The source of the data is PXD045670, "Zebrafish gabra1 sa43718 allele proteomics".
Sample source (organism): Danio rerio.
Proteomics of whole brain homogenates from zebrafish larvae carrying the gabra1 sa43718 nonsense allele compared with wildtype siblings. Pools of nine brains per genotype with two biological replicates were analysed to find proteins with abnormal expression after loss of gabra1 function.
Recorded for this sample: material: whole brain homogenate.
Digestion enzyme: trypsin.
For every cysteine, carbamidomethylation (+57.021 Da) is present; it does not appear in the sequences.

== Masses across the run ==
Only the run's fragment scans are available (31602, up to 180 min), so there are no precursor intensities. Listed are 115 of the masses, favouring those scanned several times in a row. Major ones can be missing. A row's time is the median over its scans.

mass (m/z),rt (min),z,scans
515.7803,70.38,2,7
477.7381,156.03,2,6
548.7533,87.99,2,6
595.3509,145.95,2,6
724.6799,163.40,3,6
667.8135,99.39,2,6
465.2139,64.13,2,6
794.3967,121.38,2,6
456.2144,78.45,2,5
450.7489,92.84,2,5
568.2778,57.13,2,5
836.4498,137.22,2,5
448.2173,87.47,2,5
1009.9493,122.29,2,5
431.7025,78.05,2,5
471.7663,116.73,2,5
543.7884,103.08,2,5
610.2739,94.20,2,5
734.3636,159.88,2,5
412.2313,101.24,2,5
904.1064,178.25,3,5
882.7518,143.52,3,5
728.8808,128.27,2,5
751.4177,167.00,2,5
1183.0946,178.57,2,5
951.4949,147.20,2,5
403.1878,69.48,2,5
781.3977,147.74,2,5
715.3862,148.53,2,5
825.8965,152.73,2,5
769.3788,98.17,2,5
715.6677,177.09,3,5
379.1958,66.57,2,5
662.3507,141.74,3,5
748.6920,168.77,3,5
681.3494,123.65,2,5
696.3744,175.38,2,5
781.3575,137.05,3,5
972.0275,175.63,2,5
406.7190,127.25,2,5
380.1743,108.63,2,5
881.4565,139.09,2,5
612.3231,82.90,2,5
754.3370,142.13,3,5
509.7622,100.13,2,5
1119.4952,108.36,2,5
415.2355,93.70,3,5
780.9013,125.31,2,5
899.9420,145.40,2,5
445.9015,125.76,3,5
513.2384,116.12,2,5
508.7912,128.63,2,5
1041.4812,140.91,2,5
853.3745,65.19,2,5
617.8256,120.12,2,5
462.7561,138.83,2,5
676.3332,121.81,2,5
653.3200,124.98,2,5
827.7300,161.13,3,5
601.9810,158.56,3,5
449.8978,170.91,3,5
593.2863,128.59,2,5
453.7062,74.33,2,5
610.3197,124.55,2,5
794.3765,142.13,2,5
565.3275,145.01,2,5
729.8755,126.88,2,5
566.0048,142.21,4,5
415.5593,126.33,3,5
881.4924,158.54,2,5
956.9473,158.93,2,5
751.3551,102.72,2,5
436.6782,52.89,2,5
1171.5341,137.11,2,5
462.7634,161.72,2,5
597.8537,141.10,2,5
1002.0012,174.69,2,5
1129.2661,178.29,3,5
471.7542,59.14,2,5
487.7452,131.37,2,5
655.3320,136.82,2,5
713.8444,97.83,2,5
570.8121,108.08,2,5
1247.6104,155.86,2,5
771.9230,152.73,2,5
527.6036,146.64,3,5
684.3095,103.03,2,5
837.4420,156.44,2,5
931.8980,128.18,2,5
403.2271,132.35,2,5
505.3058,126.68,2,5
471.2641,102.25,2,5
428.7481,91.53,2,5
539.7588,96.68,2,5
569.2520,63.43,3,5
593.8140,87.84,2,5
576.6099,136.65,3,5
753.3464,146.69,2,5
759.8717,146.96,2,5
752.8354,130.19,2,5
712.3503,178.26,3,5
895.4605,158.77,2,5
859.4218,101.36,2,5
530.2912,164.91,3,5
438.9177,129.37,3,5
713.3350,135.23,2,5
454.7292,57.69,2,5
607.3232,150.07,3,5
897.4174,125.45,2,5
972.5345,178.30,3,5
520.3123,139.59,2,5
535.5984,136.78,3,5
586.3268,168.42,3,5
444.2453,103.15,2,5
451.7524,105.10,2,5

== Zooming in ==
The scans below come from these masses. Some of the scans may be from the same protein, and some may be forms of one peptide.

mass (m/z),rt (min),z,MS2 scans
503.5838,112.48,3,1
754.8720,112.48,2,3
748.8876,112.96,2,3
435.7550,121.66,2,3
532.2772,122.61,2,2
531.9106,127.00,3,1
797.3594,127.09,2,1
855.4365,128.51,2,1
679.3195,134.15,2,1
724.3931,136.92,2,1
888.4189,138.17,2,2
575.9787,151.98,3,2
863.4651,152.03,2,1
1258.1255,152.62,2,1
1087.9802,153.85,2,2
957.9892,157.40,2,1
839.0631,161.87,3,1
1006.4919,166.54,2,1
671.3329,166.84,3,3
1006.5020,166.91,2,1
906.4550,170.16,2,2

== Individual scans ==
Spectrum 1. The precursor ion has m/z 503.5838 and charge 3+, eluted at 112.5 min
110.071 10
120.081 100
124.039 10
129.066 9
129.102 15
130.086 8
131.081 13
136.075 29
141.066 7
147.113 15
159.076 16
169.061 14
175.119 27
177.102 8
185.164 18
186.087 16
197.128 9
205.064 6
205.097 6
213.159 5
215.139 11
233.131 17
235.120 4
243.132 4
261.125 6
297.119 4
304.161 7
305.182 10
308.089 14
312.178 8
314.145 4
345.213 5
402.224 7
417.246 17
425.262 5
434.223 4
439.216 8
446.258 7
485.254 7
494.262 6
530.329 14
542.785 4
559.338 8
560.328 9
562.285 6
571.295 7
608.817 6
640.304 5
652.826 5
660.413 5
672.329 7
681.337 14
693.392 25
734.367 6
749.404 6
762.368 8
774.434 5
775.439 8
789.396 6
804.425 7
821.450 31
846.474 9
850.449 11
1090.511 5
Assignment: FGYGPHTTTIEGTK - near certain
Annotated peaks:
110.071 10 immonium H
120.081 100 immonium F
124.039 10 n/a
129.066 9 n/a
129.102 15 y1-H2O
130.086 8 y1-NH3
131.081 13 n/a
136.075 29 immonium Y
141.066 7 n/a
147.113 15 y1
159.076 16 n/a
169.061 14 n/a
175.119 27 n/a
177.102 8 a2
185.164 18 n/a
186.087 16 n/a
197.128 9 n/a
205.064 6 n/a
205.097 6 b2
213.159 5 n/a
215.139 11 n/a
233.131 17 n/a
235.120 4 n/a
243.132 4 n/a
261.125 6 n/a
297.119 4 n/a
304.161 7 n/a
305.182 10 y3
308.089 14 n/a
312.178 8 n/a
314.145 4 n/a
345.213 5 n/a
402.224 7 n/a
417.246 17 n/a
425.262 5 n/a
434.223 4 y4
439.216 8 n/a
446.258 7 n/a
485.254 7 y9-H2O++
494.262 6 y9++
530.329 14 n/a
542.785 4 y10++
559.338 8 n/a
560.328 9 n/a
562.285 6 y11-H2O++
571.295 7 y11++
608.817 6 n/a
640.304 5 n/a
652.826 5 y12++
660.413 5 n/a
672.329 7 y13-H2O++
681.337 14 y13++
693.392 25 n/a
734.367 6 n/a
749.404 6 y7
762.368 8 n/a
774.434 5 n/a
775.439 8 n/a
789.396 6 n/a
804.425 7 n/a
821.450 31 n/a
846.474 9 n/a
850.449 11 y8
1090.511 5 n/a
Looks chimeric with: GQQYILER (2+, m/z 503.77): y1 175.119, b2 186.087, y2 304.161, b3 314.145, y3 417.246, y4 530.329, y5 693.392, y6 821.450

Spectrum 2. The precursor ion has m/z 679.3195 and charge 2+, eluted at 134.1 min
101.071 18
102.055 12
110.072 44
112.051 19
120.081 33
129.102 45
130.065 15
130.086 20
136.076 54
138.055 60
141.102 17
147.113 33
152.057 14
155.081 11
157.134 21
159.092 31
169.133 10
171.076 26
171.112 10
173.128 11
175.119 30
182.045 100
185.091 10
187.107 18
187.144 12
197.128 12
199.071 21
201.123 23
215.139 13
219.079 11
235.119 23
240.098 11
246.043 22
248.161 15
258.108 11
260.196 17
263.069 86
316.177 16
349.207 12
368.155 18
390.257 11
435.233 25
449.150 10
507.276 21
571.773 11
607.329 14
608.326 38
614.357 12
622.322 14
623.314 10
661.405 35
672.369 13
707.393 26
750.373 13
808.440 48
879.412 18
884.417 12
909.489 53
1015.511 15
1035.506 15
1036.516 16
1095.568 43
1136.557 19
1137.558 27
Assignment: DM[+15.9949]WTTVTSATTK - near certain
Annotated peaks:
101.071 18 n/a
102.055 12 n/a
110.072 44 n/a
112.051 19 n/a
120.081 33 n/a
129.102 45 y1-H2O
130.065 15 n/a
130.086 20 y1-NH3
136.076 54 n/a
138.055 60 n/a
141.102 17 n/a
147.113 33 y1
152.057 14 n/a
155.081 11 n/a
157.134 21 n/a
159.092 31 immonium W
169.133 10 n/a
171.076 26 n/a
171.112 10 n/a
173.128 11 n/a
175.119 30 n/a
182.045 100 n/a
185.091 10 n/a
187.107 18 n/a
187.144 12 n/a
197.128 12 n/a
199.071 21 b2-CH4SO
201.123 23 n/a
215.139 13 n/a
219.079 11 n/a
235.119 23 n/a
240.098 11 n/a
246.043 22 n/a
248.161 15 y2
258.108 11 n/a
260.196 17 n/a
263.069 86 b2
316.177 16 n/a
349.207 12 y3
368.155 18 n/a
390.257 11 n/a
435.233 25 n/a
449.150 10 b3
507.276 21 y5
571.773 11 n/a
607.329 14 n/a
608.326 38 y6
614.357 12 n/a
622.322 14 n/a
623.314 10 n/a
661.405 35 n/a
672.369 13 n/a
707.393 26 y7
750.373 13 n/a
808.440 48 y8
879.412 18 n/a
884.417 12 n/a
909.489 53 y9
1015.511 15 n/a
1035.506 15 n/a
1036.516 16 n/a
1095.568 43 y10
1136.557 19 n/a
1137.558 27 n/a

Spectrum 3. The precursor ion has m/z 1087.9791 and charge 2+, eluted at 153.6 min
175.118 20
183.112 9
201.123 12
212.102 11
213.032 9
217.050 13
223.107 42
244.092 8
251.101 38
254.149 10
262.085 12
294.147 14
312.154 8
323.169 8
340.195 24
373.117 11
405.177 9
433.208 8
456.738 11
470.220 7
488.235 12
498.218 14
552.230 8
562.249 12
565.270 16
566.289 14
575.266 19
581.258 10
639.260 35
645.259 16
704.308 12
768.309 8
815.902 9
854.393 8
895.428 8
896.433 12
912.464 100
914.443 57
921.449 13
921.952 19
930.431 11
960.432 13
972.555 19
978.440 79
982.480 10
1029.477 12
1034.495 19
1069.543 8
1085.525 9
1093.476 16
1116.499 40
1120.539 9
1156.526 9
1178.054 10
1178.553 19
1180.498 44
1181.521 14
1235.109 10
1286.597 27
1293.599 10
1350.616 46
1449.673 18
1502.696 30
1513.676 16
Assignment: ISAENM[+15.9949]YGISDPLESEEM[+15.9949]K - near certain
Annotated peaks:
175.118 20 n/a
183.112 9 b2-H2O
201.123 12 b2
212.102 11 n/a
213.032 9 n/a
217.050 13 n/a
223.107 42 n/a
244.092 8 n/a
251.101 38 n/a
254.149 10 b3-H2O
262.085 12 n/a
294.147 14 y2
312.154 8 n/a
323.169 8 n/a
340.195 24 n/a
373.117 11 n/a
405.177 9 y3-H2O
433.208 8 n/a
456.738 11 n/a
470.220 7 n/a
488.235 12 y4-CH4SO
498.218 14 b5-NH3
552.230 8 y4
562.249 12 n/a
565.270 16 n/a
566.289 14 n/a
575.266 19 y5-CH4SO
581.258 10 n/a
639.260 35 y5
645.259 16 b6-NH3
704.308 12 y6-CH4SO
768.309 8 y6
815.902 9 n/a
854.393 8 n/a
895.428 8 n/a
896.433 12 n/a
912.464 100 n/a
914.443 57 y8-CH4SO
921.449 13 n/a
921.952 19 n/a
930.431 11 n/a
960.432 13 y8-H2O
972.555 19 n/a
978.440 79 y8
982.480 10 n/a
1029.477 12 y9-CH4SO
1034.495 19 n/a
1069.543 8 n/a
1085.525 9 n/a
1093.476 16 y9
1116.499 40 y10-CH4SO
1120.539 9 n/a
1156.526 9 n/a
1178.054 10 n/a
1178.553 19 n/a
1180.498 44 y10
1181.521 14 n/a
1235.109 10 n/a
1286.597 27 n/a
1293.599 10 y11
1350.616 46 y12
1449.673 18 y13-CH4SO
1502.696 30 n/a
1513.676 16 y13

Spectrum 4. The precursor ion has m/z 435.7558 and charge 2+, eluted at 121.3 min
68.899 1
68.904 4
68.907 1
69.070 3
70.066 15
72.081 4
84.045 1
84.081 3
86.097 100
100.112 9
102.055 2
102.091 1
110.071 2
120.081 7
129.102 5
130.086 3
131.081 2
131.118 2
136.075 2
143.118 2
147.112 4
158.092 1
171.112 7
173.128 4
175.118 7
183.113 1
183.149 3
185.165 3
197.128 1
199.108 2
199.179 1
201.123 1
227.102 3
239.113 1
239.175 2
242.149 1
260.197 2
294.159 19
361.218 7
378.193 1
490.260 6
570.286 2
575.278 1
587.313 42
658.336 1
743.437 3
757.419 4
Assignment: IGIPESVR - near certain
Annotated peaks:
68.899 1 n/a
68.904 4 n/a
68.907 1 n/a
69.070 3 n/a
70.066 15 immonium P
72.081 4 immonium V
84.045 1 immonium E-H2O
84.081 3 n/a
86.097 100 immonium L/I
100.112 9 n/a
102.055 2 immonium E
102.091 1 n/a
110.071 2 n/a
120.081 7 n/a
129.102 5 n/a
130.086 3 n/a
131.081 2 n/a
131.118 2 n/a
136.075 2 n/a
143.118 2 a2
147.112 4 n/a
158.092 1 y1-NH3
171.112 7 b2
173.128 4 n/a
175.118 7 y1
183.113 1 n/a
183.149 3 n/a
185.165 3 n/a
197.128 1 n/a
199.108 2 internal PE-CO
199.179 1 n/a
201.123 1 n/a
227.102 3 internal PE
239.113 1 n/a
239.175 2 n/a
242.149 1 n/a
260.197 2 n/a
294.159 19 y5++
361.218 7 y3
378.193 1 n/a
490.260 6 y4
570.286 2 y5-NH3
575.278 1 n/a
587.313 42 y5
658.336 1 n/a
743.437 3 n/a
757.419 4 y7

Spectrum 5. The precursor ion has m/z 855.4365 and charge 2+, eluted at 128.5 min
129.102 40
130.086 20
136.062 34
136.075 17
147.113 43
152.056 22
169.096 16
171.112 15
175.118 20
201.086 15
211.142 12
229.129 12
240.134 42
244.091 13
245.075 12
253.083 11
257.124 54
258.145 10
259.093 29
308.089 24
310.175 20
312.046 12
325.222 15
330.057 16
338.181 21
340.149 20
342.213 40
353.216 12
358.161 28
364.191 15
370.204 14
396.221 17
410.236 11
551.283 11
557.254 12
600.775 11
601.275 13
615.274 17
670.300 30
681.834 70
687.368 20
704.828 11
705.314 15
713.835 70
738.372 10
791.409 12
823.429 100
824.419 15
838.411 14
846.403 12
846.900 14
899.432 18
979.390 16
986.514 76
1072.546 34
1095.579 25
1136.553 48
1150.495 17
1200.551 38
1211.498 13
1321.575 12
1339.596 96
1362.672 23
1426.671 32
Against scan 4, this peptide measures about 839.36 Da heavier. The peaks in common include scan 4's b2. Moved by the same mass, divided by the ion's charge: that scan's y5 to 1426.671 (y12 here), y5++ to 713.835 (y12++ here).
Assignment: IGIPESVRQDTGM[+15.9949]YK - likely
Annotated peaks:
129.102 40 y1-H2O
130.086 20 y1-NH3
136.062 34 n/a
136.075 17 immonium Y
147.113 43 y1
152.056 22 n/a
169.096 16 n/a
171.112 15 b2
175.118 20 n/a
201.086 15 n/a
211.142 12 n/a
229.129 12 n/a
240.134 42 n/a
244.091 13 n/a
245.075 12 n/a
253.083 11 n/a
257.124 54 n/a
258.145 10 n/a
259.093 29 n/a
308.089 24 n/a
310.175 20 y2
312.046 12 n/a
325.222 15 n/a
330.057 16 n/a
338.181 21 n/a
340.149 20 n/a
342.213 40 n/a
353.216 12 n/a
358.161 28 n/a
364.191 15 n/a
370.204 14 n/a
396.221 17 n/a
410.236 11 n/a
551.283 11 y5-CH4SO
557.254 12 n/a
600.775 11 n/a
601.275 13 n/a
615.274 17 y5
670.300 30 n/a
681.834 70 y12-CH4SO++
687.368 20 n/a
704.828 11 y12-H2O++
705.314 15 y12-NH3++
713.835 70 y12++
738.372 10 n/a
791.409 12 n/a
823.429 100 precursor-CH4SO++
824.419 15 n/a
838.411 14 n/a
846.403 12 n/a
846.900 14 n/a
899.432 18 n/a
979.390 16 n/a
986.514 76 n/a
1072.546 34 n/a
1095.579 25 b10
1136.553 48 n/a
1150.495 17 n/a
1200.551 38 y10
1211.498 13 n/a
1321.575 12 n/a
1339.596 96 n/a
1362.672 23 n/a
1426.671 32 y12

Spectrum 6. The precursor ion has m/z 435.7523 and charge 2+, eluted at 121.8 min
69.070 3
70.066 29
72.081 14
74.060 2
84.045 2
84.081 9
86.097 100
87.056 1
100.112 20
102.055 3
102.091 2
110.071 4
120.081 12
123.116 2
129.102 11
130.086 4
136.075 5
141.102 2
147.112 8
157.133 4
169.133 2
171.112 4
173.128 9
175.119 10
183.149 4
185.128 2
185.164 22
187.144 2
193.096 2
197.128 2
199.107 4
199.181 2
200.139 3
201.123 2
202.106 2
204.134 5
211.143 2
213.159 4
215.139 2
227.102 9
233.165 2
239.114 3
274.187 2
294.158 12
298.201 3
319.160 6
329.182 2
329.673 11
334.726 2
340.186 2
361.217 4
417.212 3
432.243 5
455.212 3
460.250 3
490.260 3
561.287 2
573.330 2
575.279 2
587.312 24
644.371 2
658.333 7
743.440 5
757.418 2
Same precursor as scan 4 and at about the same time. Shared peaks include scan 4's b2, y1, y3, y4, y5, y5++ and y7.
Assignment: IGIPESVR - very likely
Annotated peaks:
69.070 3 n/a
70.066 29 immonium P
72.081 14 immonium V
74.060 2 n/a
84.045 2 immonium E-H2O
84.081 9 n/a
86.097 100 immonium L/I
87.056 1 n/a
100.112 20 n/a
102.055 3 immonium E
102.091 2 n/a
110.071 4 n/a
120.081 12 n/a
123.116 2 n/a
129.102 11 n/a
130.086 4 n/a
136.075 5 n/a
141.102 2 n/a
147.112 8 n/a
157.133 4 n/a
169.133 2 n/a
171.112 4 b2
173.128 9 n/a
175.119 10 y1
183.149 4 internal IP-CO
185.128 2 n/a
185.164 22 n/a
187.144 2 n/a
193.096 2 n/a
197.128 2 n/a
199.107 4 internal PE-CO
199.181 2 n/a
200.139 3 n/a
201.123 2 n/a
202.106 2 n/a
204.134 5 n/a
211.143 2 internal IP
213.159 4 n/a
215.139 2 n/a
227.102 9 internal PE
233.165 2 n/a
239.114 3 n/a
274.187 2 y2
294.158 12 y5++
298.201 3 n/a
319.160 6 n/a
329.182 2 n/a
329.673 11 n/a
334.726 2 n/a
340.186 2 internal IPE
361.217 4 y3
417.212 3 n/a
432.243 5 n/a
455.212 3 n/a
460.250 3 n/a
490.260 3 y4
561.287 2 n/a
573.330 2 n/a
575.279 2 n/a
587.312 24 y5
644.371 2 n/a
658.333 7 n/a
743.440 5 n/a
757.418 2 y7

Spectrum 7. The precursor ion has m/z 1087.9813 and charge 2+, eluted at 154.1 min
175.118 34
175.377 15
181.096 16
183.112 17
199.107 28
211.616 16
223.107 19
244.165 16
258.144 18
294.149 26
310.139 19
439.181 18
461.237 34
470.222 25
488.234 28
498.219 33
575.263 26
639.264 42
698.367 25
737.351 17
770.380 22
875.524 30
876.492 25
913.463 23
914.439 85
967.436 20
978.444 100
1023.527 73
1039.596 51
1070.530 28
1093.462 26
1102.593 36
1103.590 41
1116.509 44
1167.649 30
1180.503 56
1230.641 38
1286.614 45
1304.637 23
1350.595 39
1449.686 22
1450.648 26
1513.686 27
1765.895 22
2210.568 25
The same precursor as scan 3. The peaks in common include scan 3's y2, y5, y8, y9, y10, y12 and y13.
Assignment: ISAENM[+15.9949]YGISDPLESEEM[+15.9949]K - very likely
Annotated peaks:
175.118 34 n/a
175.377 15 n/a
181.096 16 n/a
183.112 17 b2-H2O
199.107 28 n/a
211.616 16 n/a
223.107 19 n/a
244.165 16 a3
258.144 18 internal GIS
294.149 26 y2
310.139 19 n/a
439.181 18 n/a
461.237 34 n/a
470.222 25 n/a
488.234 28 y4-CH4SO
498.219 33 b5-NH3
575.263 26 y5-CH4SO
639.264 42 y5
698.367 25 n/a
737.351 17 n/a
770.380 22 n/a
875.524 30 n/a
876.492 25 n/a
913.463 23 n/a
914.439 85 n/a
967.436 20 n/a
978.444 100 y8
1023.527 73 n/a
1039.596 51 n/a
1070.530 28 n/a
1093.462 26 y9
1102.593 36 n/a
1103.590 41 n/a
1116.509 44 y10-CH4SO
1167.649 30 n/a
1180.503 56 y10
1230.641 38 n/a
1286.614 45 y12-CH4SO
1304.637 23 n/a
1350.595 39 y12
1449.686 22 n/a
1450.648 26 n/a
1513.686 27 y13
1765.895 22 n/a
2210.568 25 n/a

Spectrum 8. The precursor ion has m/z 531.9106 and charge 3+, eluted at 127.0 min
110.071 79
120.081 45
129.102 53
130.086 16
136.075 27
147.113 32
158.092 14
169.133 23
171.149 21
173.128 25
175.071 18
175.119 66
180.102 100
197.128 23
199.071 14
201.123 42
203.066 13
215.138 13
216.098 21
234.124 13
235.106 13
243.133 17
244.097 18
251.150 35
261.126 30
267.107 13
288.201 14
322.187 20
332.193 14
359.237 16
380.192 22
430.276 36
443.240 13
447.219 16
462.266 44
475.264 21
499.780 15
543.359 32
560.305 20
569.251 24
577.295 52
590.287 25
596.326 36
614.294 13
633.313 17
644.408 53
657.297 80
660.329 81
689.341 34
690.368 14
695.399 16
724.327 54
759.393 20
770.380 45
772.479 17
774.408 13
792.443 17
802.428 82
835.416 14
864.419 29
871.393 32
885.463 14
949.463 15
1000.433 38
Assignment: VEDLHEGAEYEFR - near certain
Annotated peaks:
110.071 79 immonium H
120.081 45 immonium F
129.102 53 n/a
130.086 16 n/a
136.075 27 immonium Y
147.113 32 n/a
158.092 14 y1-NH3
169.133 23 n/a
171.149 21 n/a
173.128 25 n/a
175.071 18 n/a
175.119 66 y1
180.102 100 n/a
197.128 23 n/a
199.071 14 n/a
201.123 42 a2
203.066 13 n/a
215.138 13 n/a
216.098 21 n/a
234.124 13 n/a
235.106 13 n/a
243.133 17 n/a
244.097 18 n/a
251.150 35 n/a
261.126 30 n/a
267.107 13 n/a
288.201 14 n/a
322.187 20 y2
332.193 14 n/a
359.237 16 n/a
380.192 22 internal LHE
430.276 36 n/a
443.240 13 n/a
447.219 16 n/a
462.266 44 n/a
475.264 21 n/a
499.780 15 n/a
543.359 32 n/a
560.305 20 n/a
569.251 24 y9++
577.295 52 n/a
590.287 25 n/a
596.326 36 n/a
614.294 13 y4
633.313 17 n/a
644.408 53 n/a
657.297 80 n/a
660.329 81 n/a
689.341 34 n/a
690.368 14 n/a
695.399 16 n/a
724.327 54 n/a
759.393 20 n/a
770.380 45 n/a
772.479 17 n/a
774.408 13 n/a
792.443 17 n/a
802.428 82 n/a
835.416 14 n/a
864.419 29 n/a
871.393 32 y7
885.463 14 n/a
949.463 15 n/a
1000.433 38 y8
Looks chimeric with: IM[+15.9949]LEIDNAK (2+, m/z 531.78): y1 147.113, b2 261.126, y3 332.193, y4 447.219, y5 560.305, y6 689.341, y7 802.428, y8 949.463

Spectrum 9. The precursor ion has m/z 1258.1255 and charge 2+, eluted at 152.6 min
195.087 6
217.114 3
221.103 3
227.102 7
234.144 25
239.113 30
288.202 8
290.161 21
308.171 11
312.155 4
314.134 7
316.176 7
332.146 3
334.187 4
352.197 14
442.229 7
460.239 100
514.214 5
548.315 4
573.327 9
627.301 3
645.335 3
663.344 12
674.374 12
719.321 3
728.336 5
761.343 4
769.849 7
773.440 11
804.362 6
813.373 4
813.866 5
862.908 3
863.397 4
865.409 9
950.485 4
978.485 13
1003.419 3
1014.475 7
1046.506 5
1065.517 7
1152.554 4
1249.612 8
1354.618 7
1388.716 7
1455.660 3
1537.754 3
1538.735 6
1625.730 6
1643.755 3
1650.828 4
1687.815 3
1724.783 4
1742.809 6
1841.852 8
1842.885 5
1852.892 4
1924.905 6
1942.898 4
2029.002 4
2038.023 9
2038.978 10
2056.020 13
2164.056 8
Assignment: HTLPVDSDISSSDTTSVVTIPESK - near certain
Annotated peaks:
195.087 6 n/a
217.114 3 n/a
221.103 3 b2-H2O
227.102 7 internal PE
234.144 25 y2
239.113 30 b2
288.202 8 n/a
290.161 21 n/a
308.171 11 n/a
312.155 4 internal PVD
314.134 7 internal PES
316.176 7 n/a
332.146 3 n/a
334.187 4 b3-H2O
352.197 14 b3
442.229 7 y4-H2O
460.239 100 y4
514.214 5 internal PVDSD
548.315 4 b5
573.327 9 y5
627.301 3 internal PVDSDI
645.335 3 b6-H2O
663.344 12 b6
674.374 12 y6
719.321 3 b14-H2O++
728.336 5 b14++
761.343 4 n/a
769.849 7 b15-H2O++
773.440 11 y7
804.362 6 n/a
813.373 4 b16-H2O++
813.866 5 n/a
862.908 3 b17-H2O++
863.397 4 n/a
865.409 9 b8
950.485 4 n/a
978.485 13 b9
1003.419 3 n/a
1014.475 7 n/a
1046.506 5 n/a
1065.517 7 b10
1152.554 4 b11
1249.612 8 precursor-NH3++
1354.618 7 b13
1388.716 7 n/a
1455.660 3 b14
1537.754 3 y15
1538.735 6 n/a
1625.730 6 b16-H2O
1643.755 3 b16
1650.828 4 y16
1687.815 3 n/a
1724.783 4 b17-H2O
1742.809 6 b17
1841.852 8 b18
1842.885 5 n/a
1852.892 4 y18
1924.905 6 b19-H2O
1942.898 4 b19
2029.002 4 n/a
2038.023 9 b20-H2O
2038.978 10 n/a
2056.020 13 b20
2164.056 8 y21

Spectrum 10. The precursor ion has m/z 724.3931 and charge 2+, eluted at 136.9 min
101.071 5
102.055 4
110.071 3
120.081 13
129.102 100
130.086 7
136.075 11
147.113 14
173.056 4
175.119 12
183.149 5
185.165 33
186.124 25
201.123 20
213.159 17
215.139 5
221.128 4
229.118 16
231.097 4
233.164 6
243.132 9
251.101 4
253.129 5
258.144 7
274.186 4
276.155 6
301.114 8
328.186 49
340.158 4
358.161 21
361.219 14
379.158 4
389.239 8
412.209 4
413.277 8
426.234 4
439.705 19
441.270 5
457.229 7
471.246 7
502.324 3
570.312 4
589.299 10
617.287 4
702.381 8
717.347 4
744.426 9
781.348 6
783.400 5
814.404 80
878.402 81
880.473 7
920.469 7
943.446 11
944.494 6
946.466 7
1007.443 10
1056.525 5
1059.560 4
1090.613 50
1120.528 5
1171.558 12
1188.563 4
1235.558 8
Assignment: DGGKPITNYILEK - near certain
Annotated peaks:
101.071 5 n/a
102.055 4 immonium E
110.071 3 n/a
120.081 13 n/a
129.102 100 y1-H2O
130.086 7 y1-NH3
136.075 11 immonium Y
147.113 14 y1
173.056 4 b2
175.119 12 n/a
183.149 5 n/a
185.165 33 n/a
186.124 25 n/a
201.123 20 n/a
213.159 17 n/a
215.139 5 n/a
221.128 4 n/a
229.118 16 n/a
231.097 4 n/a
233.164 6 n/a
243.132 9 n/a
251.101 4 n/a
253.129 5 n/a
258.144 7 y2-H2O
274.186 4 n/a
276.155 6 y2
301.114 8 n/a
328.186 49 n/a
340.158 4 b4-H2O
358.161 21 n/a
361.219 14 n/a
379.158 4 n/a
389.239 8 y3
412.209 4 n/a
413.277 8 n/a
426.234 4 n/a
439.705 19 n/a
441.270 5 n/a
457.229 7 n/a
471.246 7 n/a
502.324 3 y4
570.312 4 n/a
589.299 10 n/a
617.287 4 n/a
702.381 8 n/a
717.347 4 n/a
744.426 9 n/a
781.348 6 n/a
783.400 5 b8
814.404 80 n/a
878.402 81 n/a
880.473 7 y7
920.469 7 n/a
943.446 11 n/a
944.494 6 n/a
946.466 7 b9
1007.443 10 n/a
1056.525 5 n/a
1059.560 4 n/a
1090.613 50 y9
1120.528 5 n/a
1171.558 12 n/a
1188.563 4 n/a
1235.558 8 n/a

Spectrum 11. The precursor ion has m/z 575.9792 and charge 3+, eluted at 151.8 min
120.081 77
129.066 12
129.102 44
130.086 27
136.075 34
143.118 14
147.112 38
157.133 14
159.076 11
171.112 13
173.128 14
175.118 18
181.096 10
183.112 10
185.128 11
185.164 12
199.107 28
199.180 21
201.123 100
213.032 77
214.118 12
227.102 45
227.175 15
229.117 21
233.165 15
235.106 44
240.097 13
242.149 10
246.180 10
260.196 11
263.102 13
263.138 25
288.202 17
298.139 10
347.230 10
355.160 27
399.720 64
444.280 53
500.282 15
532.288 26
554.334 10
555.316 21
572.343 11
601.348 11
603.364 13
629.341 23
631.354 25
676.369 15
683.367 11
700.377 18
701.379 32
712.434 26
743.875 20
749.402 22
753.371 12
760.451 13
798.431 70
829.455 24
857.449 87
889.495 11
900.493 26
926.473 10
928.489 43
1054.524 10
Assignment: DLFRVPEAPEQPTVK - near certain
Annotated peaks:
120.081 77 immonium F
129.066 12 n/a
129.102 44 y1-H2O
130.086 27 y1-NH3
136.075 34 n/a
143.118 14 n/a
147.112 38 y1
157.133 14 n/a
159.076 11 n/a
171.112 13 internal PT-CO
173.128 14 n/a
175.118 18 n/a
181.096 10 internal PT-H2O
183.112 10 n/a
185.128 11 n/a
185.164 12 n/a
199.107 28 internal PT
199.180 21 n/a
201.123 100 a2
213.032 77 n/a
214.118 12 n/a
227.102 45 internal PE
227.175 15 n/a
229.117 21 b2
233.165 15 n/a
235.106 44 n/a
240.097 13 n/a
242.149 10 n/a
246.180 10 y2
260.196 11 n/a
263.102 13 n/a
263.138 25 n/a
288.202 17 n/a
298.139 10 internal PEA
347.230 10 y3
355.160 27 internal PEQ
399.720 64 y7++
444.280 53 y4
500.282 15 n/a
532.288 26 b4
554.334 10 y5-H2O
555.316 21 y5-NH3
572.343 11 y5
601.348 11 n/a
603.364 13 a5
629.341 23 n/a
631.354 25 b5
676.369 15 n/a
683.367 11 y6-H2O
700.377 18 n/a
701.379 32 y6
712.434 26 n/a
743.875 20 n/a
749.402 22 y13++
753.371 12 n/a
760.451 13 n/a
798.431 70 y7
829.455 24 a7
857.449 87 b7
889.495 11 n/a
900.493 26 a8
926.473 10 n/a
928.489 43 b8
1054.524 10 n/a

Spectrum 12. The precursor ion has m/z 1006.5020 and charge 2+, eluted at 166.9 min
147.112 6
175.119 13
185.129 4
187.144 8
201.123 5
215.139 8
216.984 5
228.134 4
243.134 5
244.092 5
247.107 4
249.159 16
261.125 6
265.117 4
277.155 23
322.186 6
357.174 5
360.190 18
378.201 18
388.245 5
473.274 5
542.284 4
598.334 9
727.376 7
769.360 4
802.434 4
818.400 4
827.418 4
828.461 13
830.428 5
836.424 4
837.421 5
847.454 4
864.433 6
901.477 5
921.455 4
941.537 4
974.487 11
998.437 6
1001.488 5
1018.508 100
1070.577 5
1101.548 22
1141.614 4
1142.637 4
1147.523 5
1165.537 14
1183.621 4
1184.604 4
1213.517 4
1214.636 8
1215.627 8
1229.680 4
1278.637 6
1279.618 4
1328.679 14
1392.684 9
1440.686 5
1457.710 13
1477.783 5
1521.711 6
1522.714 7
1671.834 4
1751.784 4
Assignment: LYTIENLM[+15.9949]PGHEYIFR - near certain
Annotated peaks:
147.112 6 n/a
175.119 13 y1
185.129 4 n/a
187.144 8 internal TI-CO
201.123 5 n/a
215.139 8 internal TI
216.984 5 n/a
228.134 4 internal NL
243.134 5 internal IE
244.092 5 internal EN
247.107 4 internal YT-H2O
249.159 16 a2
261.125 6 internal LM[+15.9949]
265.117 4 internal YT
277.155 23 b2
322.186 6 y2
357.174 5 internal IEN
360.190 18 b3-H2O
378.201 18 b3
388.245 5 n/a
473.274 5 b4-H2O
542.284 4 n/a
598.334 9 y4
727.376 7 y5
769.360 4 n/a
802.434 4 n/a
818.400 4 n/a
827.418 4 n/a
828.461 13 n/a
830.428 5 b7-NH3
836.424 4 n/a
837.421 5 n/a
847.454 4 b7
864.433 6 y6
901.477 5 n/a
921.455 4 y7
941.537 4 n/a
974.487 11 n/a
998.437 6 n/a
1001.488 5 y8-NH3
1018.508 100 y8
1070.577 5 n/a
1101.548 22 y9-CH4SO
1141.614 4 n/a
1142.637 4 n/a
1147.523 5 y9-H2O
1165.537 14 y9
1183.621 4 n/a
1184.604 4 n/a
1213.517 4 n/a
1214.636 8 y10-CH4SO
1215.627 8 n/a
1229.680 4 n/a
1278.637 6 y10
1279.618 4 n/a
1328.679 14 y11-CH4SO
1392.684 9 n/a
1440.686 5 n/a
1457.710 13 y12-CH4SO
1477.783 5 n/a
1521.711 6 y12
1522.714 7 y12 13C
1671.834 4 y14-CH4SO
1751.784 4 n/a

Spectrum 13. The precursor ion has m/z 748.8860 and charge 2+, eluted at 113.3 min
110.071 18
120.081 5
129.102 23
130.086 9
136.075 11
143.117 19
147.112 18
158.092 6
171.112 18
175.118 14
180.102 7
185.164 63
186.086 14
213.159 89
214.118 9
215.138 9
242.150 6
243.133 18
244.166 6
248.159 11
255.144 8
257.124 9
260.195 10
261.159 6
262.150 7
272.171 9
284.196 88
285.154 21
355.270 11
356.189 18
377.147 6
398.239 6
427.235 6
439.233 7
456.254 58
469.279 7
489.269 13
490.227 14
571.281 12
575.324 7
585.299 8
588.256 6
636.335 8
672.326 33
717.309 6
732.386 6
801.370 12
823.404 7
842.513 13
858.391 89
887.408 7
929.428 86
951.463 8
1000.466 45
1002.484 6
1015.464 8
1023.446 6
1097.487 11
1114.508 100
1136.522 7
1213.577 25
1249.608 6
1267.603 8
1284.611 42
Assignment: IVAVNAAGESEPSPR - near certain
Annotated peaks:
110.071 18 n/a
120.081 5 n/a
129.102 23 n/a
130.086 9 n/a
136.075 11 n/a
143.117 19 internal VA-CO
147.112 18 n/a
158.092 6 y1-NH3
171.112 18 internal VA
175.118 14 y1
180.102 7 n/a
185.164 63 a2
186.086 14 internal NA
213.159 89 b2
214.118 9 internal VN
215.138 9 n/a
242.150 6 n/a
243.133 18 n/a
244.166 6 n/a
248.159 11 n/a
255.144 8 y2-NH3
257.124 9 internal NAA
260.195 10 n/a
261.159 6 n/a
262.150 7 n/a
272.171 9 y2
284.196 88 b3
285.154 21 internal AVN
355.270 11 n/a
356.189 18 internal AVNA
377.147 6 n/a
398.239 6 n/a
427.235 6 n/a
439.233 7 n/a
456.254 58 y4
469.279 7 n/a
489.269 13 n/a
490.227 14 n/a
571.281 12 n/a
575.324 7 n/a
585.299 8 y5
588.256 6 n/a
636.335 8 n/a
672.326 33 y6
717.309 6 n/a
732.386 6 n/a
801.370 12 y7
823.404 7 n/a
842.513 13 n/a
858.391 89 y8
887.408 7 n/a
929.428 86 y9
951.463 8 n/a
1000.466 45 y10
1002.484 6 n/a
1015.464 8 n/a
1023.446 6 n/a
1097.487 11 y11-NH3
1114.508 100 y11
1136.522 7 n/a
1213.577 25 y12
1249.608 6 n/a
1267.603 8 n/a
1284.611 42 y13

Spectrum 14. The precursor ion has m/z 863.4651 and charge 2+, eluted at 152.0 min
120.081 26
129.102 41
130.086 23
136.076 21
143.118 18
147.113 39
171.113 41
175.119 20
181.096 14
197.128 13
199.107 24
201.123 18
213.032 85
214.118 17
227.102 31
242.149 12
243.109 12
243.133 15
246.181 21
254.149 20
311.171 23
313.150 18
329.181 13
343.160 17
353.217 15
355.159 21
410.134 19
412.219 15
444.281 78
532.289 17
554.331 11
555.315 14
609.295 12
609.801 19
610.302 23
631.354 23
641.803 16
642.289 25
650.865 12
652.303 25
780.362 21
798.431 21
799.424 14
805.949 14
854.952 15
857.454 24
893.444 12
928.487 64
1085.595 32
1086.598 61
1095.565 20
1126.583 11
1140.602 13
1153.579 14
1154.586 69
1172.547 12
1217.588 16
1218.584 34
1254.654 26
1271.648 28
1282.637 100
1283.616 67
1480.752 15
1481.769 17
The same neutral mass as scan 11, in a different charge state and at about the same time. The peaks in common include scan 11's b4, b5, b7, b8, y1, y2, y4 and y7.
Assignment: DLFRVPEAPEQPTVK - near certain
Annotated peaks:
120.081 26 immonium F
129.102 41 y1-H2O
130.086 23 y1-NH3
136.076 21 n/a
143.118 18 n/a
147.113 39 y1
171.113 41 n/a
175.119 20 n/a
181.096 14 n/a
197.128 13 n/a
199.107 24 n/a
201.123 18 a2
213.032 85 n/a
214.118 17 n/a
227.102 31 n/a
242.149 12 n/a
243.109 12 n/a
243.133 15 n/a
246.181 21 y2
254.149 20 n/a
311.171 23 n/a
313.150 18 n/a
329.181 13 n/a
343.160 17 n/a
353.217 15 n/a
355.159 21 internal PEQ
410.134 19 n/a
412.219 15 n/a
444.281 78 y4
532.289 17 b4
554.331 11 y5-H2O
555.315 14 y5-NH3
609.295 12 n/a
609.801 19 n/a
610.302 23 n/a
631.354 23 b5
641.803 16 n/a
642.289 25 n/a
650.865 12 n/a
652.303 25 n/a
780.362 21 n/a
798.431 21 y7
799.424 14 n/a
805.949 14 y14++
854.952 15 precursor-NH3++
857.454 24 b7
893.444 12 n/a
928.487 64 b8
1085.595 32 n/a
1086.598 61 n/a
1095.565 20 y10
1126.583 11 a10
1140.602 13 n/a
1153.579 14 n/a
1154.586 69 b10
1172.547 12 n/a
1217.588 16 n/a
1218.584 34 n/a
1254.654 26 a11
1271.648 28 n/a
1282.637 100 b11
1283.616 67 n/a
1480.752 15 b13
1481.769 17 n/a

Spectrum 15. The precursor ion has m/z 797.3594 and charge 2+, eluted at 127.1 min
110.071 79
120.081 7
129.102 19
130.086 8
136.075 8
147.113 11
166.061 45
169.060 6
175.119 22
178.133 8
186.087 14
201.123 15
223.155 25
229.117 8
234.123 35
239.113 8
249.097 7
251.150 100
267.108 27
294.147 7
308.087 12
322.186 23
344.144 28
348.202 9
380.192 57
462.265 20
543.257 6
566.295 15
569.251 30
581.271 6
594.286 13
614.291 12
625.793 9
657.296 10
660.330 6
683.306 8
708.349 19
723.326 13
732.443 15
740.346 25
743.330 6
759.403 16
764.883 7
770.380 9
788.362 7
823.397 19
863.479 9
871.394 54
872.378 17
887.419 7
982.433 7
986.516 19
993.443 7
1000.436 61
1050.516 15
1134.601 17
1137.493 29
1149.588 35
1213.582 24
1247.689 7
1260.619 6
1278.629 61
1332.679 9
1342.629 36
The same neutral mass as scan 8, at another charge and at about the same time. The peaks in common include scan 8's y1, y2, y4, y7, y8 and y9++.
Assignment: VEDLHEGAEYEFR - near certain
Annotated peaks:
110.071 79 immonium H
120.081 7 immonium F
129.102 19 n/a
130.086 8 n/a
136.075 8 immonium Y
147.113 11 n/a
166.061 45 n/a
169.060 6 n/a
175.119 22 y1
178.133 8 n/a
186.087 14 n/a
201.123 15 a2
223.155 25 n/a
229.117 8 b2
234.123 35 n/a
239.113 8 n/a
249.097 7 n/a
251.150 100 n/a
267.108 27 n/a
294.147 7 n/a
308.087 12 n/a
322.186 23 y2
344.144 28 b3
348.202 9 n/a
380.192 57 n/a
462.265 20 n/a
543.257 6 n/a
566.295 15 a5
569.251 30 y9++
581.271 6 n/a
594.286 13 b5
614.291 12 y4
625.793 9 y10++
657.296 10 n/a
660.330 6 n/a
683.306 8 y11++
708.349 19 n/a
723.326 13 b6
732.443 15 n/a
740.346 25 n/a
743.330 6 y5
759.403 16 n/a
764.883 7 n/a
770.380 9 n/a
788.362 7 precursor-H2O++
823.397 19 n/a
863.479 9 n/a
871.394 54 y7
872.378 17 n/a
887.419 7 n/a
982.433 7 y8-H2O
986.516 19 n/a
993.443 7 n/a
1000.436 61 y8
1050.516 15 n/a
1134.601 17 n/a
1137.493 29 y9
1149.588 35 n/a
1213.582 24 n/a
1247.689 7 n/a
1260.619 6 n/a
1278.629 61 n/a
1332.679 9 n/a
1342.629 36 n/a
Looks chimeric with: IHEYNIVM[+15.9949]DTVSR (2+, m/z 796.89): b2 251.150, b3 380.192, y4 462.265, b4 543.257, b5 657.296, b6 770.380, y7 823.397, y9 1050.516, y10 1213.582, y11 1342.629

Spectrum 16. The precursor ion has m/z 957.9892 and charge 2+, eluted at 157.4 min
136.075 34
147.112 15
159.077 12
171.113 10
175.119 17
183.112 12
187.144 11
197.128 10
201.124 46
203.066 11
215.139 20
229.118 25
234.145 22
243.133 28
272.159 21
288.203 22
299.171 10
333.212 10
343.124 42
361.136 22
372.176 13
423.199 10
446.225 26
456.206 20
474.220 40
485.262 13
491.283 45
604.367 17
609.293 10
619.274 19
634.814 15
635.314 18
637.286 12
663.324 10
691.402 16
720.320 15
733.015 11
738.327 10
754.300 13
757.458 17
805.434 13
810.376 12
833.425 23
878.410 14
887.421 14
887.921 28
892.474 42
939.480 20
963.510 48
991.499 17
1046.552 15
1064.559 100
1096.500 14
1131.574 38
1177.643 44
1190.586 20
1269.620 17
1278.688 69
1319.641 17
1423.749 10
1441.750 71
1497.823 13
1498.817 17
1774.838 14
Assignment: SDTGLYTLTASNSLGTVSK - near certain
Annotated peaks:
136.075 34 immonium Y
147.112 15 y1
159.077 12 internal TG
171.113 10 internal GL
175.119 17 n/a
183.112 12 internal SL-H2O
187.144 11 internal TL-CO
197.128 10 internal TL-H2O
201.124 46 internal SL
203.066 11 b2
215.139 20 internal TL
229.118 25 n/a
234.145 22 y2
243.133 28 n/a
272.159 21 internal TGL
288.203 22 n/a
299.171 10 n/a
333.212 10 y3
343.124 42 b4-H2O
361.136 22 b4
372.176 13 n/a
423.199 10 n/a
446.225 26 a5
456.206 20 b5-H2O
474.220 40 b5
485.262 13 n/a
491.283 45 y5
604.367 17 y6
609.293 10 n/a
619.274 19 b6-H2O
634.814 15 n/a
635.314 18 n/a
637.286 12 b6
663.324 10 n/a
691.402 16 y7
720.320 15 b7-H2O
733.015 11 n/a
738.327 10 b7
754.300 13 n/a
757.458 17 n/a
805.434 13 y8
810.376 12 n/a
833.425 23 n/a
878.410 14 n/a
887.421 14 n/a
887.921 28 n/a
892.474 42 y9
939.480 20 n/a
963.510 48 y10
991.499 17 n/a
1046.552 15 y11-H2O
1064.559 100 y11
1096.500 14 n/a
1131.574 38 n/a
1177.643 44 y12
1190.586 20 n/a
1269.620 17 n/a
1278.688 69 y13
1319.641 17 n/a
1423.749 10 y14-H2O
1441.750 71 y14
1497.823 13 n/a
1498.817 17 n/a
1774.838 14 n/a

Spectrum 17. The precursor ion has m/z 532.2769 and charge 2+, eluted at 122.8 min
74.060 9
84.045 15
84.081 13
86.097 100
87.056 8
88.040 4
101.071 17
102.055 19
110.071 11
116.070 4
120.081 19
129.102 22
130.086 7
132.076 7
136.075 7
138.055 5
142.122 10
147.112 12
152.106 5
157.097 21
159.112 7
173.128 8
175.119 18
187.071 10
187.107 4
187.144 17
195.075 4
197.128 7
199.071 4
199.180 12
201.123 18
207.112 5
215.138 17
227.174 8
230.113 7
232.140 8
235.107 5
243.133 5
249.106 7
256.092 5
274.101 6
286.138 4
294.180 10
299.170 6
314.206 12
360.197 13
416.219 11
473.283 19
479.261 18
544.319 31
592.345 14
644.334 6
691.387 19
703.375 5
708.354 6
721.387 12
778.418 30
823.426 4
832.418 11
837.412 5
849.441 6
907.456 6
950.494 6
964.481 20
Assignment: VGESFALQGR - very likely
Annotated peaks:
74.060 9 n/a
84.045 15 immonium E-H2O
84.081 13 n/a
86.097 100 immonium L/I
87.056 8 n/a
88.040 4 n/a
101.071 17 immonium Q
102.055 19 immonium E
110.071 11 n/a
116.070 4 n/a
120.081 19 immonium F
129.102 22 a2
130.086 7 n/a
132.076 7 n/a
136.075 7 n/a
138.055 5 n/a
142.122 10 n/a
147.112 12 n/a
152.106 5 n/a
157.097 21 b2
159.112 7 n/a
173.128 8 n/a
175.119 18 y1
187.071 10 internal GE
187.107 4 n/a
187.144 17 n/a
195.075 4 n/a
197.128 7 n/a
199.071 4 n/a
199.180 12 n/a
201.123 18 n/a
207.112 5 internal SF-CO
215.138 17 n/a
227.174 8 n/a
230.113 7 n/a
232.140 8 y2
235.107 5 internal SF
243.133 5 n/a
249.106 7 n/a
256.092 5 internal GES-H2O
274.101 6 internal GES
286.138 4 b3
294.180 10 n/a
299.170 6 internal LQG
314.206 12 n/a
360.197 13 y3
416.219 11 n/a
473.283 19 y4
479.261 18 n/a
544.319 31 y5
592.345 14 n/a
644.334 6 n/a
691.387 19 y6
703.375 5 n/a
708.354 6 n/a
721.387 12 n/a
778.418 30 y7
823.426 4 n/a
832.418 11 b8
837.412 5 n/a
849.441 6 n/a
907.456 6 y8
950.494 6 n/a
964.481 20 y9
Looks chimeric with: LTQELGQFK (2+, m/z 532.29): y1 147.112, b2 215.138, y2 294.180, y4 479.261, y5 592.345, y6 721.387, y7 849.441, y8 950.494

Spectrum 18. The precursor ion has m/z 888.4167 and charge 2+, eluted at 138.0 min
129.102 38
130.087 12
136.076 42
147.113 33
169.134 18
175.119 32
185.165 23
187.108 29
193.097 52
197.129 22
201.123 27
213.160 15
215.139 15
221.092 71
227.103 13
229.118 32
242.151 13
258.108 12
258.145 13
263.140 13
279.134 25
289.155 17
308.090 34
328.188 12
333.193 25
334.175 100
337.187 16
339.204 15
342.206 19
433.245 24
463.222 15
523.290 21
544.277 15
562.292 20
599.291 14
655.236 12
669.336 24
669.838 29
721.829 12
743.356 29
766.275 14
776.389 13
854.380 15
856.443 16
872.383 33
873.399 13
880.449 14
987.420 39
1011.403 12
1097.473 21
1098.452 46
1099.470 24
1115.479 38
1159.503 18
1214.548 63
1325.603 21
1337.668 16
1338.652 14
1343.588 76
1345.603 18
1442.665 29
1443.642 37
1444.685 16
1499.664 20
Assignment: GYIVEVQDEGSHEWK - near certain
Annotated peaks:
129.102 38 y1-H2O
130.087 12 y1-NH3
136.076 42 immonium Y
147.113 33 y1
169.134 18 n/a
175.119 32 n/a
185.165 23 internal IV-CO
187.108 29 n/a
193.097 52 a2
197.129 22 n/a
201.123 27 internal VE-CO
213.160 15 internal IV
215.139 15 n/a
221.092 71 b2
227.103 13 n/a
229.118 32 internal VE
242.151 13 n/a
258.108 12 n/a
258.145 13 n/a
263.140 13 n/a
279.134 25 n/a
289.155 17 n/a
308.090 34 n/a
328.188 12 internal VEV
333.193 25 y2
334.175 100 b3
337.187 16 n/a
339.204 15 n/a
342.206 19 n/a
433.245 24 b4
463.222 15 n/a
523.290 21 n/a
544.277 15 b5-H2O
562.292 20 b5
599.291 14 y4
655.236 12 n/a
669.336 24 n/a
669.838 29 n/a
721.829 12 y12++
743.356 29 y6
766.275 14 n/a
776.389 13 n/a
854.380 15 y7-H2O
856.443 16 n/a
872.383 33 y7
873.399 13 n/a
880.449 14 n/a
987.420 39 y8
1011.403 12 n/a
1097.473 21 y9-H2O
1098.452 46 y9-NH3
1099.470 24 n/a
1115.479 38 y9
1159.503 18 n/a
1214.548 63 y10
1325.603 21 n/a
1337.668 16 n/a
1338.652 14 n/a
1343.588 76 y11
1345.603 18 n/a
1442.665 29 y12
1443.642 37 b13
1444.685 16 n/a
1499.664 20 n/a

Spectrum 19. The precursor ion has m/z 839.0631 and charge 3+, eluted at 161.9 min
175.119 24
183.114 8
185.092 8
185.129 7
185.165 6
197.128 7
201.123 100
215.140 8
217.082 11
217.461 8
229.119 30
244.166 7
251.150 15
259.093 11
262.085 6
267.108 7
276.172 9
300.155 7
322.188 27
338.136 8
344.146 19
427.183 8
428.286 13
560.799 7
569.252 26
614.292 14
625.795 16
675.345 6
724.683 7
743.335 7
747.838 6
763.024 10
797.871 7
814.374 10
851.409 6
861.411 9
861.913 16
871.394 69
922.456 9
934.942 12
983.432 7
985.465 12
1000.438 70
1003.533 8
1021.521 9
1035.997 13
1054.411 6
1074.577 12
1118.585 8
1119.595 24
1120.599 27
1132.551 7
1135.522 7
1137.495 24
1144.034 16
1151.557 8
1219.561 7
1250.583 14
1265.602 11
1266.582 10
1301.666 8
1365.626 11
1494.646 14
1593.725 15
Compared with scan 8, this peptide measures about 921.46 Da heavier. Shared peaks include scan 8's y1, y2, y4, y7, y8 and y9++.
Assignment: DIDTTTFKVEDLHEGAEYEFR - near certain
Annotated peaks:
175.119 24 y1
183.114 8 n/a
185.092 8 n/a
185.129 7 n/a
185.165 6 n/a
197.128 7 n/a
201.123 100 a2
215.140 8 n/a
217.082 11 internal DT
217.461 8 n/a
229.119 30 b2
244.166 7 n/a
251.150 15 internal LH
259.093 11 n/a
262.085 6 n/a
267.108 7 internal HE
276.172 9 internal FK
300.155 7 n/a
322.188 27 y2
338.136 8 n/a
344.146 19 b3
427.183 8 b4-H2O
428.286 13 n/a
560.799 7 n/a
569.252 26 y9++
614.292 14 y4
625.795 16 y10++
675.345 6 n/a
724.683 7 y18+++
743.335 7 y5
747.838 6 y12++
763.024 10 y19+++
797.871 7 n/a
814.374 10 y6
851.409 6 b15++
861.411 9 y14++
861.913 16 y14++ 13C
871.394 69 y7
922.456 9 b8
934.942 12 y15++
983.432 7 n/a
985.465 12 y16++
1000.438 70 y8
1003.533 8 n/a
1021.521 9 b9
1035.997 13 y17++
1054.411 6 n/a
1074.577 12 n/a
1118.585 8 n/a
1119.595 24 n/a
1120.599 27 n/a
1132.551 7 b10-H2O
1135.522 7 y19-NH3++
1137.495 24 y9
1144.034 16 y19++
1151.557 8 n/a
1219.561 7 n/a
1250.583 14 y10
1265.602 11 b11
1266.582 10 n/a
1301.666 8 n/a
1365.626 11 y11
1494.646 14 y12
1593.725 15 y13

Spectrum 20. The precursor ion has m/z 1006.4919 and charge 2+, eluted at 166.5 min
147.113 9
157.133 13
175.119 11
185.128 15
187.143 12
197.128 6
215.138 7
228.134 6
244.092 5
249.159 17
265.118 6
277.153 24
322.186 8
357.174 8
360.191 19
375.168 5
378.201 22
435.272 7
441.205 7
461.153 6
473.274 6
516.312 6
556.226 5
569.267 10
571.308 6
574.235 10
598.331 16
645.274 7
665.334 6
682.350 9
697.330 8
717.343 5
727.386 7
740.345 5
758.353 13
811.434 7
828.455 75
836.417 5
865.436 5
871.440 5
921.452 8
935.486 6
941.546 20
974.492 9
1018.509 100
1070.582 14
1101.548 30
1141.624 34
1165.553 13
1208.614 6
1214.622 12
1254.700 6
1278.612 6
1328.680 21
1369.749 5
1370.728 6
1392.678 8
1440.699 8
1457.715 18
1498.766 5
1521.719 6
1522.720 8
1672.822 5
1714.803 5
Same precursor as scan 12 and at about the same time. Recurring here: scan 12's y2, y4, y5, y7, y8, y9, y10 and y12.
Assignment: LYTIENLM[+15.9949]PGHEYIFR - very likely
Annotated peaks:
147.113 9 n/a
157.133 13 n/a
175.119 11 y1
185.128 15 n/a
187.143 12 n/a
197.128 6 n/a
215.138 7 n/a
228.134 6 n/a
244.092 5 n/a
249.159 17 a2
265.118 6 n/a
277.153 24 b2
322.186 8 y2
357.174 8 internal IEN
360.191 19 b3-H2O
375.168 5 internal NLM[+15.9949]
378.201 22 b3
435.272 7 y3
441.205 7 n/a
461.153 6 n/a
473.274 6 b4-H2O
516.312 6 n/a
556.226 5 n/a
569.267 10 n/a
571.308 6 n/a
574.235 10 n/a
598.331 16 y4
645.274 7 n/a
665.334 6 n/a
682.350 9 n/a
697.330 8 internal PGHEYI
717.343 5 b6-NH3
727.386 7 y5
740.345 5 n/a
758.353 13 n/a
811.434 7 n/a
828.455 75 n/a
836.417 5 n/a
865.436 5 n/a
871.440 5 n/a
921.452 8 y7
935.486 6 n/a
941.546 20 n/a
974.492 9 n/a
1018.509 100 y8
1070.582 14 n/a
1101.548 30 y9-CH4SO
1141.624 34 n/a
1165.553 13 y9
1208.614 6 n/a
1214.622 12 y10-CH4SO
1254.700 6 n/a
1278.612 6 y10
1328.680 21 y11-CH4SO
1369.749 5 n/a
1370.728 6 n/a
1392.678 8 y11
1440.699 8 n/a
1457.715 18 y12-CH4SO
1498.766 5 n/a
1521.719 6 y12
1522.720 8 y12 13C
1672.822 5 b14-H2O
1714.803 5 n/a

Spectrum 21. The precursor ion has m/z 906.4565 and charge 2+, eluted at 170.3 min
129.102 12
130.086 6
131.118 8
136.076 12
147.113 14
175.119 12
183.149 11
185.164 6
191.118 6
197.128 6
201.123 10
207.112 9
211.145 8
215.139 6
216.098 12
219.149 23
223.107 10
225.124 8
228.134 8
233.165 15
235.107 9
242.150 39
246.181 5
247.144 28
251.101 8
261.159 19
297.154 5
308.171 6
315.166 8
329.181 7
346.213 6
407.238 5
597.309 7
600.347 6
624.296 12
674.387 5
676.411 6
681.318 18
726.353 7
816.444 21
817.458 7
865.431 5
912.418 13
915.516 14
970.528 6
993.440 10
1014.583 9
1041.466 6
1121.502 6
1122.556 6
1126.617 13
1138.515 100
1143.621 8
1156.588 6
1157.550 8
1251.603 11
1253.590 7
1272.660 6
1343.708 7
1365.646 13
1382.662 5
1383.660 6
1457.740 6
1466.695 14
Assignment: FVVTNLPEGEEFQFR - near certain
Annotated peaks:
129.102 12 n/a
130.086 6 n/a
131.118 8 n/a
136.076 12 n/a
147.113 14 n/a
175.119 12 y1
183.149 11 n/a
185.164 6 n/a
191.118 6 n/a
197.128 6 n/a
201.123 10 n/a
207.112 9 n/a
211.145 8 n/a
215.139 6 n/a
216.098 12 n/a
219.149 23 a2
223.107 10 n/a
225.124 8 n/a
228.134 8 n/a
233.165 15 n/a
235.107 9 n/a
242.150 39 n/a
246.181 5 n/a
247.144 28 b2
251.101 8 n/a
261.159 19 n/a
297.154 5 internal VTN-H2O
308.171 6 n/a
315.166 8 internal VTN
329.181 7 internal TNL
346.213 6 b3
407.238 5 n/a
597.309 7 y4
600.347 6 n/a
624.296 12 n/a
674.387 5 b6
676.411 6 n/a
681.318 18 n/a
726.353 7 y5
816.444 21 n/a
817.458 7 n/a
865.431 5 n/a
912.418 13 y7
915.516 14 n/a
970.528 6 n/a
993.440 10 n/a
1014.583 9 n/a
1041.466 6 y8
1121.502 6 y9-NH3
1122.556 6 n/a
1126.617 13 n/a
1138.515 100 y9
1143.621 8 n/a
1156.588 6 n/a
1157.550 8 n/a
1251.603 11 y10
1253.590 7 n/a
1272.660 6 n/a
1343.708 7 n/a
1365.646 13 y11
1382.662 5 n/a
1383.660 6 n/a
1457.740 6 n/a
1466.695 14 y12

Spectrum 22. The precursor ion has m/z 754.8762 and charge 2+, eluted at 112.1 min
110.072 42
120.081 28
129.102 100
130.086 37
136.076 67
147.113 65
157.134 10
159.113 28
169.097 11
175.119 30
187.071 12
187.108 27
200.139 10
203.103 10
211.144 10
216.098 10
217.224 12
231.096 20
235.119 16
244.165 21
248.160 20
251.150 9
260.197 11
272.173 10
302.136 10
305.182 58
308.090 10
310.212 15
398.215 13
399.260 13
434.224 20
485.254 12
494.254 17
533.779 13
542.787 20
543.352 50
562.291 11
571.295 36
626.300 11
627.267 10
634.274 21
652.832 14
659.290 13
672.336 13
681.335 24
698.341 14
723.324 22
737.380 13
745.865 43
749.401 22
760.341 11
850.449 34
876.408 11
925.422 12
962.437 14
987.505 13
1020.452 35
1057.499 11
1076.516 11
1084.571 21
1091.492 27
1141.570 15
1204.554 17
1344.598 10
The same neutral mass as scan 1, in a different charge state and at about the same time. The peaks in common include scan 1's y4, y7, y8, y9++, y10++, y11++, y12++ and y13++.
Assignment: FGYGPHTTTIEGTK - near certain
Annotated peaks:
110.072 42 immonium H
120.081 28 immonium F
129.102 100 y1-H2O
130.086 37 y1-NH3
136.076 67 immonium Y
147.113 65 y1
157.134 10 n/a
159.113 28 n/a
169.097 11 n/a
175.119 30 n/a
187.071 12 internal EG
187.108 27 n/a
200.139 10 n/a
203.103 10 internal TT
211.144 10 n/a
216.098 10 n/a
217.224 12 n/a
231.096 20 n/a
235.119 16 internal PH
244.165 21 n/a
248.160 20 y2
251.150 9 n/a
260.197 11 n/a
272.173 10 n/a
302.136 10 n/a
305.182 58 y3
308.090 10 n/a
310.212 15 n/a
398.215 13 n/a
399.260 13 n/a
434.224 20 y4
485.254 12 y9-H2O++
494.254 17 y9++
533.779 13 y10-H2O++
542.787 20 y10++
543.352 50 n/a
562.291 11 y11-H2O++
571.295 36 y11++
626.300 11 n/a
627.267 10 n/a
634.274 21 n/a
652.832 14 y12++
659.290 13 b6
672.336 13 y13-H2O++
681.335 24 y13++
698.341 14 n/a
723.324 22 n/a
737.380 13 n/a
745.865 43 precursor-H2O++
749.401 22 y7
760.341 11 b7
850.449 34 y8
876.408 11 n/a
925.422 12 n/a
962.437 14 b9
987.505 13 y9
1020.452 35 n/a
1057.499 11 b10-H2O
1076.516 11 n/a
1084.571 21 y10
1091.492 27 n/a
1141.570 15 y11
1204.554 17 b11
1344.598 10 b13-H2O

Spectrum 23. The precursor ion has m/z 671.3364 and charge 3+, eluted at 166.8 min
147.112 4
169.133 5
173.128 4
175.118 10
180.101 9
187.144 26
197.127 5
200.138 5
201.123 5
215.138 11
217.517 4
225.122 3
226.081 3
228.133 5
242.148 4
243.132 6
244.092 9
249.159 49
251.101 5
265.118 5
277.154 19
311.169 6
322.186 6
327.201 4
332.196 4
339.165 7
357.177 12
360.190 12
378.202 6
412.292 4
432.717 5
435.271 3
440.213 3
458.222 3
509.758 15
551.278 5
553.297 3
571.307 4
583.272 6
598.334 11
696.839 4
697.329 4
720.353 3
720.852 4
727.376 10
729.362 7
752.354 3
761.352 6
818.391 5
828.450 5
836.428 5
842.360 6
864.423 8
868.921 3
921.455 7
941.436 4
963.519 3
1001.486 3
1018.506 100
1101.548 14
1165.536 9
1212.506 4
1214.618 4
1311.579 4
Same neutral mass as scan 12, in a different charge state and at about the same time. The peaks in common include scan 12's y1, y2, y4, y5, y6, y7, y8 and y9.
Assignment: LYTIENLM[+15.9949]PGHEYIFR - near certain
Annotated peaks:
147.112 4 n/a
169.133 5 n/a
173.128 4 n/a
175.118 10 y1
180.101 9 n/a
187.144 26 internal TI-CO
197.127 5 internal TI-H2O
200.138 5 internal NL-CO
201.123 5 n/a
215.138 11 internal TI
217.517 4 n/a
225.122 3 internal IE-H2O
226.081 3 internal EN-H2O
228.133 5 internal NL
242.148 4 n/a
243.132 6 internal IE
244.092 9 internal EN
249.159 49 a2
251.101 5 n/a
265.118 5 internal YT
277.154 19 b2
311.169 6 n/a
322.186 6 y2
327.201 4 n/a
332.196 4 n/a
339.165 7 internal IEN-H2O
357.177 12 internal IEN
360.190 12 b3-H2O
378.202 6 b3
412.292 4 n/a
432.717 5 y6++
435.271 3 y3
440.213 3 n/a
458.222 3 internal TIEN
509.758 15 y8++
551.278 5 y9-CH4SO++
553.297 3 n/a
571.307 4 n/a
583.272 6 y9++
598.334 11 y4
696.839 4 y11++
697.329 4 internal PGHEYI
720.353 3 n/a
720.852 4 n/a
727.376 10 y5
729.362 7 y12-CH4SO++
752.354 3 y12-H2O++
761.352 6 y12++
818.391 5 n/a
828.450 5 n/a
836.428 5 n/a
842.360 6 n/a
864.423 8 y6
868.921 3 n/a
921.455 7 y7
941.436 4 y15-NH3++
963.519 3 n/a
1001.486 3 y8-NH3
1018.506 100 y8
1101.548 14 y9-CH4SO
1165.536 9 y9
1212.506 4 n/a
1214.618 4 n/a
1311.579 4 n/a

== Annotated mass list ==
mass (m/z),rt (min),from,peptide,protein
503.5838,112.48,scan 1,FGYGPHTTTIEGTK,ttn.1
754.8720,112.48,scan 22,FGYGPHTTTIEGTK,ttn.1
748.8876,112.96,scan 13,IVAVNAAGESEPSPR,ttn.1
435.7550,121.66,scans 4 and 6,IGIPESVR,ttn.1
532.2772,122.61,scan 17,VGESFALQGR,ttn.1
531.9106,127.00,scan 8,VEDLHEGAEYEFR,ttn.1
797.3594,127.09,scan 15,VEDLHEGAEYEFR,ttn.1
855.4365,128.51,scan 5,IGIPESVRQDTGM[+15.9949]YK (uncertain),"ttn.1, if the peptide is right"
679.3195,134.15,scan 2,DM[+15.9949]WTTVTSATTK,ttn.1
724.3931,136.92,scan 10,DGGKPITNYILEK,ttn.1
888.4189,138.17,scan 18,GYIVEVQDEGSHEWK,ttn.1
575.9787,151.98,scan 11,DLFRVPEAPEQPTVK,ttn.1
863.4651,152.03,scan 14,DLFRVPEAPEQPTVK,ttn.1
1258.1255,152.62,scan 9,HTLPVDSDISSSDTTSVVTIPESK,ttn.1
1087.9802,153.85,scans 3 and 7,ISAENM[+15.9949]YGISDPLESEEM[+15.9949]K,ttn.1
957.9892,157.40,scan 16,SDTGLYTLTASNSLGTVSK,ttn.1
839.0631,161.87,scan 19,DIDTTTFKVEDLHEGAEYEFR,ttn.1
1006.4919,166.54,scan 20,LYTIENLM[+15.9949]PGHEYIFR,ttn.1
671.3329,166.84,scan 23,LYTIENLM[+15.9949]PGHEYIFR,ttn.1
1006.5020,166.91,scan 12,LYTIENLM[+15.9949]PGHEYIFR,ttn.1
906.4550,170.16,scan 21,FVVTNLPEGEEFQFR,ttn.1

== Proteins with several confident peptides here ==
- Scans 1, 2, 3, 4, 6, 7, 8, 9, 10, 11, 12, 13, 14, 15, 16, 17, 18, 19, 20, 21, 22 and 23: 15 peptides of Titin isoform X1 (ttn.1, A0AC58GHJ4). These scans cover residues 9741-9748, 10017-10031, 10060-10074, 10138-10161, 10270-10283, 10349-10369, 10468-10486, 10554-10569, 11111-11120, 11236-11247, 11265-11283, 11286-11300, 11316-11328 and 11453-11467 of its 27553 residues. Scan 5 may belong here too.